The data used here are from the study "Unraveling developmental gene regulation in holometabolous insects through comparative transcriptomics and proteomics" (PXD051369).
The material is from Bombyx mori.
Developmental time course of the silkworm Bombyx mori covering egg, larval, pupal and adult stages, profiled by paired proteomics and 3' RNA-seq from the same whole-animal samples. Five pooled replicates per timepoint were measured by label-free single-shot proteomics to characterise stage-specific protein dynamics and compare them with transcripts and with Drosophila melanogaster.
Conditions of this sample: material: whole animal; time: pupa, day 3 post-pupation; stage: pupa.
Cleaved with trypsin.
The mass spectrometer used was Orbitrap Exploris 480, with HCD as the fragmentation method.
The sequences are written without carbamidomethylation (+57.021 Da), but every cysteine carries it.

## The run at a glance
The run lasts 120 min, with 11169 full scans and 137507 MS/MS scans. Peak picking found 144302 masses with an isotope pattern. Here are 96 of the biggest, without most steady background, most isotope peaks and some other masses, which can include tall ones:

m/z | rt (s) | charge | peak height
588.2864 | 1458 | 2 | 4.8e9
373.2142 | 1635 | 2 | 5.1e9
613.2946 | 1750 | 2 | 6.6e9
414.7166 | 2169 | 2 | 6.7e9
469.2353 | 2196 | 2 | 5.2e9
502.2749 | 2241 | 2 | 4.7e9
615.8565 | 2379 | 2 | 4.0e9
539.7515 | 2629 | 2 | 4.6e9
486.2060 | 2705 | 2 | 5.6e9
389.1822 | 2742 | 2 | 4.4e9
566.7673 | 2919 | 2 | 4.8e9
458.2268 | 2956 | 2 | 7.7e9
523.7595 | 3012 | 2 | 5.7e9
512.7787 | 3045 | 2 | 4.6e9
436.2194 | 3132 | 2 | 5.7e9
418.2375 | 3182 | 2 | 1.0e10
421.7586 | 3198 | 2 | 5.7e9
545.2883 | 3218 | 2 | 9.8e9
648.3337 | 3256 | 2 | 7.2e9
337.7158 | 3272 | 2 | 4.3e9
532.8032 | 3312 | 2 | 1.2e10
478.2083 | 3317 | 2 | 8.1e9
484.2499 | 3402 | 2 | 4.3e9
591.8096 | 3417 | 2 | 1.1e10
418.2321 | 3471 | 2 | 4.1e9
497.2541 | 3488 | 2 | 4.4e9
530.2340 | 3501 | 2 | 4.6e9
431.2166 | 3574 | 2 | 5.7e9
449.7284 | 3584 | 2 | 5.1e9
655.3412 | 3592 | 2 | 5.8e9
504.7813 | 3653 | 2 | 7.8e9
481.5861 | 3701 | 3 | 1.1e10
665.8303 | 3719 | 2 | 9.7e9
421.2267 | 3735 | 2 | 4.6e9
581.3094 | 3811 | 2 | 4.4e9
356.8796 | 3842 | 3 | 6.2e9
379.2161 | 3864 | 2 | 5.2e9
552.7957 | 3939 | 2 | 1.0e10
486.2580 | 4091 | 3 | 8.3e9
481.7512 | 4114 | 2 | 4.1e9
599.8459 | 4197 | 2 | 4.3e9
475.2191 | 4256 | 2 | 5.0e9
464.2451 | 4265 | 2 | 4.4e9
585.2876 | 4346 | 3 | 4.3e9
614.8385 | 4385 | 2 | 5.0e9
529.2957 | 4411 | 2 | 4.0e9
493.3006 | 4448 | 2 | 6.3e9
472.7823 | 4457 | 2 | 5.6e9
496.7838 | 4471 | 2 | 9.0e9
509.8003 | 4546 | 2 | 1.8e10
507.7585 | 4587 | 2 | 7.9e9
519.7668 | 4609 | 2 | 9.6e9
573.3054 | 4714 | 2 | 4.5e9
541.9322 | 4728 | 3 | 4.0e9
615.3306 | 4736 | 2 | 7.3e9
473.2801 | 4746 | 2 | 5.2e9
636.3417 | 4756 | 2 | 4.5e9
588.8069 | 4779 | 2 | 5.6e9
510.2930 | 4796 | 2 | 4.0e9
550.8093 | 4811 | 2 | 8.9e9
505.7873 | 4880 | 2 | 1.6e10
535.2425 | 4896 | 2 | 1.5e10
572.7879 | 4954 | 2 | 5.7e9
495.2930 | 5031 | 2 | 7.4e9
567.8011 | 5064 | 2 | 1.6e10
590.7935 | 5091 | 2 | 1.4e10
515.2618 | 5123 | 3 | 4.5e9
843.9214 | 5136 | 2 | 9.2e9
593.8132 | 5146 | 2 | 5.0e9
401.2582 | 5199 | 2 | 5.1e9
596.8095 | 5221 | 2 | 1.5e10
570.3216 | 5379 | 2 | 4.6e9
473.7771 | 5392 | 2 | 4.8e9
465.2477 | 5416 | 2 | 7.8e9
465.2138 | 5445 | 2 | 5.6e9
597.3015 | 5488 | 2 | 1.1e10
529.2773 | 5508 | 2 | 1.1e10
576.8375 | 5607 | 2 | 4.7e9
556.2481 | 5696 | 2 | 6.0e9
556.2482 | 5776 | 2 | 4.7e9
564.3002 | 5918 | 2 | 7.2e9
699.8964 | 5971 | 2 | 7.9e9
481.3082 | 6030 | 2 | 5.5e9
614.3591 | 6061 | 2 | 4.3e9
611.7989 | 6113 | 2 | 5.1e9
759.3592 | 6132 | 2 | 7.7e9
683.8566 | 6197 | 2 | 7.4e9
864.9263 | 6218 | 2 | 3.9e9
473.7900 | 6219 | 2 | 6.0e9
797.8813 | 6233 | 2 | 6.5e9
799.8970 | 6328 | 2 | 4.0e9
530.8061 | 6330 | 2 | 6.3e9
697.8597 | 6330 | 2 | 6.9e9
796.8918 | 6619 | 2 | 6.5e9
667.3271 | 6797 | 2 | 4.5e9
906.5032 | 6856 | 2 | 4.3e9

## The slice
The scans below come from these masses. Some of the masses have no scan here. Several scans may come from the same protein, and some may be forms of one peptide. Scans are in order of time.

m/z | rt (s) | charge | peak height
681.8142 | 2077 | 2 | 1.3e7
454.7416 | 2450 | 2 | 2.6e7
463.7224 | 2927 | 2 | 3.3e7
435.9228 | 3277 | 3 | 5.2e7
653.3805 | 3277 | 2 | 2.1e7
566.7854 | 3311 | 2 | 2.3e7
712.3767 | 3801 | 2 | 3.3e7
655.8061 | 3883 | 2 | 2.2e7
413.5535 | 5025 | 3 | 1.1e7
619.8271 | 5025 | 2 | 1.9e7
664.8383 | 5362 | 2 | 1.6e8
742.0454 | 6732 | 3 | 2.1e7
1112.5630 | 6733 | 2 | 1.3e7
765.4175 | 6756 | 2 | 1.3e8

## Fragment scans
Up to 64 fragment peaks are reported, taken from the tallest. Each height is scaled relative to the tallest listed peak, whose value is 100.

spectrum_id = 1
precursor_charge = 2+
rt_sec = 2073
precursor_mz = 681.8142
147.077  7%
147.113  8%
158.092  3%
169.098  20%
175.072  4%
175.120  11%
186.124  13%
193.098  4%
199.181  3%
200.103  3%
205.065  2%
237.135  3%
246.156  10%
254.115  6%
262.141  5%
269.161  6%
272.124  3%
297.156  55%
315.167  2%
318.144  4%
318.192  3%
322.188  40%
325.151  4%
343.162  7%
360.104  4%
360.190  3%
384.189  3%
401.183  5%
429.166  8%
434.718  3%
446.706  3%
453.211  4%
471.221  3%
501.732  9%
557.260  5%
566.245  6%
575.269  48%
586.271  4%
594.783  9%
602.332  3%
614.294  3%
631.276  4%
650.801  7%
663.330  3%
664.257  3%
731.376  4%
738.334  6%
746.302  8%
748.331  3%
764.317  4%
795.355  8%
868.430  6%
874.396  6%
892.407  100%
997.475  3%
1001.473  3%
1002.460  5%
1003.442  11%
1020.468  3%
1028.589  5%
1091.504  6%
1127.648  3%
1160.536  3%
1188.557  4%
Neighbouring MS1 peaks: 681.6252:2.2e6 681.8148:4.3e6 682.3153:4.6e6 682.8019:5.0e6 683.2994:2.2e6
What each peak is: y1 +K (147.11); y2 +D (262.14); y5 +PSE (575.27); y6 +Y (738.33); y7 +G (795.36); y8 +P (892.41); y8^2 (446.71); y9 +Q (1020.47); y10 +A (1091.50); y11 +P (1188.56); y11^2 (594.78); b2 +SS (175.07); b3 +P (272.12); b4 +A (343.16); b5 +Q (471.22); y5-H2O (557.26); y8-H2O (874.40); y9-H2O (1002.46); y9-NH3 (1003.44); y9-H2O^2 (501.73); y11-NH3^2 (586.27); b3-H2O (254.12); b4-H2O (325.15); b5-H2O (453.21); a2 (147.08); a4 (315.17); int(PA) (169.10); int(AQ) (200.10); int(PAQ) (297.16); int(PGY) (318.14); int(SPAQ) (384.19); int(PSED) (429.17); int(PAQPGY) (614.29); int(PGYPSE) (631.28)
Best candidate: SSPAQPGYPSEDK (confidence 99%)
Protein: Mitochondrial genome maintenance exonuclease 1 (101746665, A0A8R1WLC6)
Another precursor seems to contribute: GM[Oxidation]YEHELQDAR [z=2] - y1 (175.12); b2 (205.07); y2 (246.16); y5 (602.33); y6 (731.38); y7 (868.43); y8 (997.48); y9 (1160.54)

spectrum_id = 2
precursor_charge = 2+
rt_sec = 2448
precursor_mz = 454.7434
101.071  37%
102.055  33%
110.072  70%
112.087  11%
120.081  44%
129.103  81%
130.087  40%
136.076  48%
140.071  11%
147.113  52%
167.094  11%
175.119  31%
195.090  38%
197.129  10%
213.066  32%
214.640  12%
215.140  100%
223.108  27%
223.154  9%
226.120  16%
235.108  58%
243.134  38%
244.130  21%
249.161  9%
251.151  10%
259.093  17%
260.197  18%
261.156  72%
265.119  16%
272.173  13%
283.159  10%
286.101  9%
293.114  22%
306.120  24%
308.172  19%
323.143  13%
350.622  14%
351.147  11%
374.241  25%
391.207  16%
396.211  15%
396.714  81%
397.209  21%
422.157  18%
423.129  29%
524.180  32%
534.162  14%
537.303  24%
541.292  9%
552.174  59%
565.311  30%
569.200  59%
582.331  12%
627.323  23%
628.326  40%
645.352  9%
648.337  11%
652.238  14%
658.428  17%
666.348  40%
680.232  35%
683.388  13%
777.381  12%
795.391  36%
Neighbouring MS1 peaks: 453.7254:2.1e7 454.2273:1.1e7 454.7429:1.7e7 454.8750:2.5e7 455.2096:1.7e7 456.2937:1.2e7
What each peak is: y1 +K (147.11); y2 +N (261.16); y3 +I (374.24); y4 +Y (537.30); y5 +E (666.35); y6 +E (795.39); b2 +LE (243.13); y1-H2O (129.10); y1-NH3 (130.09); y2-NH3 (244.13); y6-H2O (777.38); a2 (215.14); int(EEY) (422.16); E immonium (102.06); Y immonium (136.08)
Best candidate: LEEYINK (confidence 90%)
Protein: Mitochondrial genome maintenance exonuclease 1 (101746665, A0A8R1WLC6)

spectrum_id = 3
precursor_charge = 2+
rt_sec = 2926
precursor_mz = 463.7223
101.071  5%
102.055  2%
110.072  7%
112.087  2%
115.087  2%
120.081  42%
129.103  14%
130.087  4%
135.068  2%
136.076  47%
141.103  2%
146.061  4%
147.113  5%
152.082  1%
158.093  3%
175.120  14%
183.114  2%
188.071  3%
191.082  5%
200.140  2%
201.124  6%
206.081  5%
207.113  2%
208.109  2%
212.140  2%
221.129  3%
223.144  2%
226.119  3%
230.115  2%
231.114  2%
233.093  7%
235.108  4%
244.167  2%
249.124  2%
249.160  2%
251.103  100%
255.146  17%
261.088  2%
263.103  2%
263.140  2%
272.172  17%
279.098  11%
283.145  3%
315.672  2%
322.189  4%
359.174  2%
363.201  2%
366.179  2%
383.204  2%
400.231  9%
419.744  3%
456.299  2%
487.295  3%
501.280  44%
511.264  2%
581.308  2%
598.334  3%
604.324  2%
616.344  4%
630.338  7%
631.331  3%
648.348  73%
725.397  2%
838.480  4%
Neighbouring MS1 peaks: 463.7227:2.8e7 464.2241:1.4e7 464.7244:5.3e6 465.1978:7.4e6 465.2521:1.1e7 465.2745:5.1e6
What each peak is: y1 +R (175.12); y2 +P (272.17); y3 +Q (400.23); y4 +T (501.28); y5 +F (648.35); b2 +DY (279.10); y1-NH3 (158.09); y2-NH3 (255.15); y3-NH3 (383.20); y5-H2O (630.34); y5-H2O^2 (315.67); b2-H2O (261.09); a2 (251.10); int(FT-CO) (221.13); int(QP) (226.12); int(TQ) (230.12); int(FT-H2O) (231.11); int(FT) (249.12); Q immonium (101.07); R-NH3 immonium (112.09); F immonium (120.08); Y immonium (136.08)
Best candidate: DYFTQPR (confidence 98%)
Protein: Mitochondrial genome maintenance exonuclease 1 (101746665, A0A8R1WLC6)

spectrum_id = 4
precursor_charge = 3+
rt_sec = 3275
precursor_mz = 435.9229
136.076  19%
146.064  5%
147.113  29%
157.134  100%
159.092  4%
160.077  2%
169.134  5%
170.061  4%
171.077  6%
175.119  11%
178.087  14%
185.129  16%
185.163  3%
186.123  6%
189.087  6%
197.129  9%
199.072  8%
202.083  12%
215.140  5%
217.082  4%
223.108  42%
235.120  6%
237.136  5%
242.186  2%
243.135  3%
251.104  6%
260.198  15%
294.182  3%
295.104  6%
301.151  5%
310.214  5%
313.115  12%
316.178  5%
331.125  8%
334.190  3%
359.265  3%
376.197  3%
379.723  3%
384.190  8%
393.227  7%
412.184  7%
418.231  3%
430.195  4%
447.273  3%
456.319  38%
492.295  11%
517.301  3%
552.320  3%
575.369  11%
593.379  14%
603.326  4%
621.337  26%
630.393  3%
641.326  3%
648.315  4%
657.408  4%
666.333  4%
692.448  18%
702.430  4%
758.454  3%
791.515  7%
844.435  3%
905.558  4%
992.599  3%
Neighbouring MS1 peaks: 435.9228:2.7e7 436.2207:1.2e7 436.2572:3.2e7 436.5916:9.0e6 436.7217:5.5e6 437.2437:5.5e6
What each peak is: y1 +K (147.11); y2 +L (260.20); y3 +V (359.27); y4 +P (456.32); y5 +H (593.38); y6 +V (692.45); y7 +V (791.52); y8 +N (905.56); y9 +S (992.60); b2 +AI (185.13); y2-H2O (242.19); y10-H2O^2 (552.32); a2 (157.13); int(PV-CO) (169.13); int(ES-CO) (189.09); int(PV) (197.13); int(ES-H2O) (199.07); int(SN) (202.08); int(IE-CO) (215.14); int(ES) (217.08); int(HP) (235.12); int(VH) (237.14); int(IE) (243.14); int(SNV) (301.15); int(PVL) (310.21); int(ESN-H2O) (313.12); int(ESN) (331.13); int(VHP) (334.19); int(ESNV) (430.20); int(HPVL) (447.27)
Best candidate: AIESNVVHPVLK (confidence 99%)
Protein: Mitochondrial genome maintenance exonuclease 1 (101746665, A0A8R1WLC6)

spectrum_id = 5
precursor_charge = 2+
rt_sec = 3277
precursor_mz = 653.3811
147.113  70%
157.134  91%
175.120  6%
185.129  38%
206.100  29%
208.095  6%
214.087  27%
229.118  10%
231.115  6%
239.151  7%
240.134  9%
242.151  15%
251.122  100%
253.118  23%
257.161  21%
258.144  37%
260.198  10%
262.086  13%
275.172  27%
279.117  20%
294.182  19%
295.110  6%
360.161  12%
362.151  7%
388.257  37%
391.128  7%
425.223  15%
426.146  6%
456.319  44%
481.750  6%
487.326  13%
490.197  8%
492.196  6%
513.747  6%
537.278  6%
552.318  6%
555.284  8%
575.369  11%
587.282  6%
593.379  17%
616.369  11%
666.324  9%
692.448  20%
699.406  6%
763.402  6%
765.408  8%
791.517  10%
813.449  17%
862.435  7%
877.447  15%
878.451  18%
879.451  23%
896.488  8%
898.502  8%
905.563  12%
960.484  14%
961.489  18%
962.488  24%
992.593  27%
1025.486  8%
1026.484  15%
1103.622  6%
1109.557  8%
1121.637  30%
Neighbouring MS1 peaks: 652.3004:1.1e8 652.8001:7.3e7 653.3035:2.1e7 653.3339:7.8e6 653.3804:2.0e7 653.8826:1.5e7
Same neutral mass as scan 4, in a different charge state and at about the same time. The peaks in common include scan 4's y1, y2, y4, y5, y6, y7, y8 and y9.
What each peak is: y1 +K (147.11); y2 +L (260.20); y4 +PV (456.32); y5 +H (593.38); y6 +V (692.45); y7 +V (791.52); y8 +N (905.56); y9 +S (992.59); y10 +E (1121.64); b2 +AI (185.13); y10-H2O (1103.62); y10-H2O^2 (552.32); a2 (157.13)
Best candidate: AIESNVVHPVLK (confidence 99%)
Protein: Mitochondrial genome maintenance exonuclease 1 (101746665, A0A8R1WLC6)
Another precursor seems to contribute: MFM[Oxidation]NM[Oxidation]EVLQK [z=2] - y2 (275.17); b2 (279.12); y3 (388.26); y4 (487.33); y5 (616.37); y6 (763.40); y7 (877.45)

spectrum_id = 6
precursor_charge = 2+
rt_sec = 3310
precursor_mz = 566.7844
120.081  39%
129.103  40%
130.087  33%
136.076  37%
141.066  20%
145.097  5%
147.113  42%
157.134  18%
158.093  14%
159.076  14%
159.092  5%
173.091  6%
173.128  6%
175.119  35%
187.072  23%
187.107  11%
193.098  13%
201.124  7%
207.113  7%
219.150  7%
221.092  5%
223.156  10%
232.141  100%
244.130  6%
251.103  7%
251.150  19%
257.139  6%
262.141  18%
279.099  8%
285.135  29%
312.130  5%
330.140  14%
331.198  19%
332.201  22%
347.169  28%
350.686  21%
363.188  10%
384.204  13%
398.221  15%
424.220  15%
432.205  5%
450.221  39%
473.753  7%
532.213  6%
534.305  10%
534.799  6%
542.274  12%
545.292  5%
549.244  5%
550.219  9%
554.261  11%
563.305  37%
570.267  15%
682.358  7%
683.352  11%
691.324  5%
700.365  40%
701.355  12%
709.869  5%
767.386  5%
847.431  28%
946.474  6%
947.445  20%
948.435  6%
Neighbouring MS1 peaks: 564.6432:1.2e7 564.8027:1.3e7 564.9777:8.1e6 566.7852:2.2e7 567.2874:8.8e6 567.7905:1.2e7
What each peak is: y1 +K (147.11); y2 +D (262.14); y3 +T (363.19); y4 +S (450.22); y5 +L (563.31); y6 +H (700.37); y6^2 (350.69); y7 +F (847.43); y7^2 (424.22); y8^2 +V (473.75); b2 +AD (187.07); b5 +VFH (570.27); b6 +L (683.35); y1-H2O (129.10); y1-NH3 (130.09); y2-H2O (244.13); y5-H2O (545.29); y6-H2O (682.36); a2 (159.08); a5 (542.27); int(VFH) (384.20); int(FHL) (398.22); F immonium (120.08)
Best candidate: ADVFHLSTDK (confidence 99%)
Protein: Mitochondrial genome maintenance exonuclease 1 (101746665, A0A8R1WLC6)

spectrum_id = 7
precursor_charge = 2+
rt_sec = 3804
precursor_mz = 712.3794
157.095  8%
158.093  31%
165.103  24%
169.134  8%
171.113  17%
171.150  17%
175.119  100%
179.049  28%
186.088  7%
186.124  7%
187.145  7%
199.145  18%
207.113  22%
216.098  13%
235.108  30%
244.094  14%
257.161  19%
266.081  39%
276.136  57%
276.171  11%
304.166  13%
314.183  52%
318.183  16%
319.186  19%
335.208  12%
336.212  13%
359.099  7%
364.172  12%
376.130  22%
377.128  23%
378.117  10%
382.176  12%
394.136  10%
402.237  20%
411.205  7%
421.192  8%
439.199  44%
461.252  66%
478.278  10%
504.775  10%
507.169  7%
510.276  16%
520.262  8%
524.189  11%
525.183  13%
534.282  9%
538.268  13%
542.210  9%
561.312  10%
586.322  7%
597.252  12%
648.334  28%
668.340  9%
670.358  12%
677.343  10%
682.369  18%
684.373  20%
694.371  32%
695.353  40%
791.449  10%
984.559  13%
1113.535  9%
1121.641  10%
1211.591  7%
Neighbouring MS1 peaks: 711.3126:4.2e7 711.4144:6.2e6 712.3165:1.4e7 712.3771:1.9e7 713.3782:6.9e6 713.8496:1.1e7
What each peak is: none made
Best candidate: no peptide assigned

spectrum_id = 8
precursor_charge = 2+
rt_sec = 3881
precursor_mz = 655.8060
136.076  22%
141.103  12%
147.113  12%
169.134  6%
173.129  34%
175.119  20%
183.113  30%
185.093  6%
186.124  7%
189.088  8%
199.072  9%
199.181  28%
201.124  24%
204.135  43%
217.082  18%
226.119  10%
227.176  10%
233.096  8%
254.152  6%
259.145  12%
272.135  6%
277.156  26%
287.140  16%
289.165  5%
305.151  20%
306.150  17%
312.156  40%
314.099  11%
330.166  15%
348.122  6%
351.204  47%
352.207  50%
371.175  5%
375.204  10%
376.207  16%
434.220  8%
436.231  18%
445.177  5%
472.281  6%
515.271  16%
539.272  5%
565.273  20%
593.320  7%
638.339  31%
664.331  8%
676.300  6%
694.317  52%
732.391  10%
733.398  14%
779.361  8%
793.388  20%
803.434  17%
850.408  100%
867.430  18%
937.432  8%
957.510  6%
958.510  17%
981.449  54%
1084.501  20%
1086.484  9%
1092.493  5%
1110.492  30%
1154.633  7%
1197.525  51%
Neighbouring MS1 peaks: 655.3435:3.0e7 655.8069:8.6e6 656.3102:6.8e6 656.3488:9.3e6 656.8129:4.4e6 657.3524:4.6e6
What each peak is: y1 +R (175.12); y2 +N (289.17); y3 +F (436.23); y4 +E (565.27); y5 +E (694.32); y6 +V (793.39); y7 +G (850.41); y10 +AEM[Oxidation] (1197.53); y2-NH3 (272.14); int(AEM[Oxidation]) (348.12)
Best candidate: IAEM[Oxidation]GVEEFNR (confidence 99%)
Protein: Mitochondrial genome maintenance exonuclease 1 (101746665, A0A8R1WLC6)

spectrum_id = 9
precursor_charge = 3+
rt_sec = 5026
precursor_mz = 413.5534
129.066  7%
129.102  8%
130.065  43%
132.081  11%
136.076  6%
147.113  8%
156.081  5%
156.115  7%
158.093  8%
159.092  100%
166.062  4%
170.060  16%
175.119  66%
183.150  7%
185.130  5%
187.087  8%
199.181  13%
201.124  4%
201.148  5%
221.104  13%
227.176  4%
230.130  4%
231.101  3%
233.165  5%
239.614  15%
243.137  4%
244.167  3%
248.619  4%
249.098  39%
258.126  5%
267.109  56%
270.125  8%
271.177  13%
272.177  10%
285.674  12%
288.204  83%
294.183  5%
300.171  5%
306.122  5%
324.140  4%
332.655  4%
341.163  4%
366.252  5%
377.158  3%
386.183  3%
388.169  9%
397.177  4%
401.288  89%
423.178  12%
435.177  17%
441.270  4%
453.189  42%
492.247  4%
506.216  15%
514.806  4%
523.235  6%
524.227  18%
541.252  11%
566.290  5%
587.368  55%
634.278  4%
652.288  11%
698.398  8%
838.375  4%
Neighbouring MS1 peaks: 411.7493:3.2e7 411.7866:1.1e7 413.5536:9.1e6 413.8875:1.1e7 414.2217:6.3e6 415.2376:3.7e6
What each peak is: y1 +R (175.12); y2 +I (288.20); y3 +L (401.29); y3^2 (201.15); y4 +W (587.37); b2 +EH (267.11); b3 +W (453.19); b4 +A (524.23); b5 +Q (652.29); y1-NH3 (158.09); y2-NH3 (271.18); y4-NH3^2 (285.67); y5-NH3 (698.40); b2-H2O (249.10); b3-H2O (435.18); b4-H2O (506.22); b5-H2O (634.28); int(LI-CO) (199.18); int(LI) (227.18); int(WA-CO) (230.13); int(WA) (258.13); int(WL-CO) (272.18); int(WL) (300.17); int(WAQ) (386.18); W immonium (159.09)
Best candidate: EHWAQWLIR (confidence 99%)
Protein: Mitochondrial genome maintenance exonuclease 1 (101746665, A0A8R1WLC6)

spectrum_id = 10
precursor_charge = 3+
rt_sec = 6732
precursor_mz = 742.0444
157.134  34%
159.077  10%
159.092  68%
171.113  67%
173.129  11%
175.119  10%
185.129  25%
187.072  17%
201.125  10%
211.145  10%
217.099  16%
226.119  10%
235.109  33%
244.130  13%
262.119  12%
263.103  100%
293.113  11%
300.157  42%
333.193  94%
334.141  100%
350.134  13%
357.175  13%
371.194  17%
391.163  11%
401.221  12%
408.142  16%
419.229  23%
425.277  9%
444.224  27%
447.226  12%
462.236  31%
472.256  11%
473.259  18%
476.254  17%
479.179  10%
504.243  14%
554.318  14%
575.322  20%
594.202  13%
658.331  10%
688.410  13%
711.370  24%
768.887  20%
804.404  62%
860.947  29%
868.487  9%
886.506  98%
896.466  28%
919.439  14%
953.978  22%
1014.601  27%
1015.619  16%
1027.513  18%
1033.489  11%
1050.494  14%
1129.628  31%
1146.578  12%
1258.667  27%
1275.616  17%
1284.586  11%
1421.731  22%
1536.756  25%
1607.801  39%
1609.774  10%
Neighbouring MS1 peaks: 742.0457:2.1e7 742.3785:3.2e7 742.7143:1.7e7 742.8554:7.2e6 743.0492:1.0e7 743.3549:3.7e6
What each peak is: y2 +WK (333.19); y3 +E (462.24); y4 +I (575.32); y5 +L (688.41); y7 +PT (886.51); y8 +K (1014.60); y9 +D (1129.63); y10 +E (1258.67); y11 +Y (1421.73); y11^2 (711.37); y12 +D (1536.76); y12^2 (768.89); y13 +A (1607.80); y13^2 (804.40); y14^2 +I (860.95); y15^2 +A (896.47); y16^2 +D (953.98); y17^2 +F (1027.51); b2 +GI (171.11); b5 +FDA (504.24); y3-H2O (444.22); y7-H2O (868.49); a5 (476.25); int(AI-CO) (157.13); int(DA-CO) (159.08); int(AI) (185.13); int(DA) (187.07); int(FD-CO) (235.11); int(DK) (244.13); int(FD) (263.10); int(YE) (293.11); int(DAI) (300.16); int(FDA) (334.14); int(ADY) (350.13); int(DAIA) (371.19); int(DYE) (408.14); int(PTLI) (425.28); int(IFDA) (447.23); int(ADYE) (479.18); int(PTLIE) (554.32); W immonium (159.09)
Best candidate: GIFDAIADYEDKPTLIEWK (confidence 99%)
Protein: Mitochondrial genome maintenance exonuclease 1 (101746665, A0A8R1WLC6)

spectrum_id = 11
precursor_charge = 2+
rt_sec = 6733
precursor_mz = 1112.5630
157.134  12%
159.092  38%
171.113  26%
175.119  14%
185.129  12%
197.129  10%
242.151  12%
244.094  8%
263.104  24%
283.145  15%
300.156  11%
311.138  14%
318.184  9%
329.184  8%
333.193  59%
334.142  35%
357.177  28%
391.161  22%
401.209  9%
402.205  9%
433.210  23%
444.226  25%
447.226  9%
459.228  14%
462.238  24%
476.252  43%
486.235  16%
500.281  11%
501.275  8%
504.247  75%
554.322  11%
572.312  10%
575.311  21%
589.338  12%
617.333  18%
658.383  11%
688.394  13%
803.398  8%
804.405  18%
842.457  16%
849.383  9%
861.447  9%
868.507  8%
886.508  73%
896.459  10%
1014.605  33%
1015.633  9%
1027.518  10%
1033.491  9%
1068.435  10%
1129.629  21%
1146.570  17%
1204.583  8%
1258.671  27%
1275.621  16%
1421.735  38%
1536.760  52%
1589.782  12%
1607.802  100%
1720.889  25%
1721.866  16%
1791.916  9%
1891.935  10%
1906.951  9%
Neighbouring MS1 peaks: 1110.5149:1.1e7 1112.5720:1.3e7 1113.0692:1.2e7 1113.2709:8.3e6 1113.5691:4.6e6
The same neutral mass as scan 10, in a different charge state and at about the same time. Shared peaks include that scan's y9, y10, y11, y12, y13, y13^2, y15^2 and y17^2.
What each peak is: y2 +WK (333.19); y3 +E (462.24); y7 (886.51); y8 +K (1014.61); y9 +D (1129.63); y10 +E (1258.67); y11 +Y (1421.74); y12 +D (1536.76); y13 +A (1607.80); y13^2 (804.41); y14 +I (1720.89); y15 +A (1791.92); y15^2 (896.46); y16 +D (1906.95); y17^2 +F (1027.52); b2 +GI (171.11); b3 +F (318.18); b4 +D (433.21); b5 +A (504.25); b6 +I (617.33); b8 +AD (803.40); b17 (1891.94); y3-H2O (444.23); y13-H2O (1589.78); b5-H2O (486.24); a5 (476.25); a6 (589.34); int(AI-CO) (157.13); int(AI) (185.13); int(FD) (263.10); int(DAI) (300.16); int(FDA) (334.14); int(IFDA) (447.23); int(PTLIE) (554.32); W immonium (159.09)
Best candidate: GIFDAIADYEDKPTLIEWK (confidence 99%)
Protein: Mitochondrial genome maintenance exonuclease 1 (101746665, A0A8R1WLC6)

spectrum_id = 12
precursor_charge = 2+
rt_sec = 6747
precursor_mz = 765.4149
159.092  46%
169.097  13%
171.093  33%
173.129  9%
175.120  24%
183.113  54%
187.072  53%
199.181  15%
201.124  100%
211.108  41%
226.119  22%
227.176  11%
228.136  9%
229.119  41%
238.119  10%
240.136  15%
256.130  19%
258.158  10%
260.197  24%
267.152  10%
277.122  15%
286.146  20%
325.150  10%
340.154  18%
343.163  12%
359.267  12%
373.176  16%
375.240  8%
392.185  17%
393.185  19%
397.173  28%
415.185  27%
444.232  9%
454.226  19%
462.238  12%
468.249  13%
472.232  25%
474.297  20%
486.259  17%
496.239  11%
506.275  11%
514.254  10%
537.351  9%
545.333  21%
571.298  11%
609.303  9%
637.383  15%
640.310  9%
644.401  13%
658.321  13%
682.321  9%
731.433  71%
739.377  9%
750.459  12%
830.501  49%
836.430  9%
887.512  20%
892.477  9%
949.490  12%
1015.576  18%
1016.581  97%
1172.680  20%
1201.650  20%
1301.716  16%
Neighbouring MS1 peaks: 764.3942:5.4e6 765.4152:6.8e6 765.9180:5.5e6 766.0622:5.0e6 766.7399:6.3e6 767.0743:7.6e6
What each peak is: y2 +LK (260.20); y3 +V (359.27); y4 +D (474.30); y5 +A (545.33); y6 +V (644.40); y7 +S (731.43); y8 +V (830.50); y9 +W (1016.58); y11 +GV (1172.68); y12 +E (1301.72); b2 +EV (229.12); b4 +EG (415.19); b5 +V (514.25); b2-H2O (211.11); b3-H2O (340.15); b4-H2O (397.17); b5-H2O (496.24); b6-H2O (682.32); a2 (201.12); a5 (486.26); int(EG) (187.07); int(SVAD) (373.18); W immonium (159.09)
Best candidate: EVEGVWVSVADVLK (confidence 99%)
Protein: Mitochondrial genome maintenance exonuclease 1 (101746665, A0A8R1WLC6)

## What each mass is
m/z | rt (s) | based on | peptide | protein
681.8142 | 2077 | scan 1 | SSPAQPGYPSEDK | Mitochondrial genome maintenance exonuclease 1 (A0A8R1WLC6)
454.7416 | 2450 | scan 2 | LEEYINK | Mitochondrial genome maintenance exonuclease 1 (A0A8R1WLC6)
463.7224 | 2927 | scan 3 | DYFTQPR | Mitochondrial genome maintenance exonuclease 1 (A0A8R1WLC6)
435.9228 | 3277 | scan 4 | AIESNVVHPVLK | Mitochondrial genome maintenance exonuclease 1 (A0A8R1WLC6)
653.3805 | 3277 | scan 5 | AIESNVVHPVLK | Mitochondrial genome maintenance exonuclease 1 (A0A8R1WLC6)
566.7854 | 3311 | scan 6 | ADVFHLSTDK | Mitochondrial genome maintenance exonuclease 1 (A0A8R1WLC6)
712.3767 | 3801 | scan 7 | unknown | -
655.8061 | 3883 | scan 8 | IAEM[Oxidation]GVEEFNR | Mitochondrial genome maintenance exonuclease 1 (A0A8R1WLC6)
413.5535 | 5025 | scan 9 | EHWAQWLIR | Mitochondrial genome maintenance exonuclease 1 (A0A8R1WLC6)
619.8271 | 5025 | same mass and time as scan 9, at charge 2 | EHWAQWLIR | Mitochondrial genome maintenance exonuclease 1 (A0A8R1WLC6)
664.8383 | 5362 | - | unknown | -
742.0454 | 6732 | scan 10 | GIFDAIADYEDKPTLIEWK | Mitochondrial genome maintenance exonuclease 1 (A0A8R1WLC6)
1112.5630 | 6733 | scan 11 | GIFDAIADYEDKPTLIEWK | Mitochondrial genome maintenance exonuclease 1 (A0A8R1WLC6)
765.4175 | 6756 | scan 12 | EVEGVWVSVADVLK | Mitochondrial genome maintenance exonuclease 1 (A0A8R1WLC6)

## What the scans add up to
- Scans 1, 2, 3, 4, 5, 6, 8, 9, 10, 11 and 12: 9 peptides of Mitochondrial genome maintenance exonuclease 1 (101746665, A0A8R1WLC6). These scans cover residues 143-155, 197-207, 225-231, 239-252, 259-270, 273-291, 343-352 and 355-370 of its 394 residues.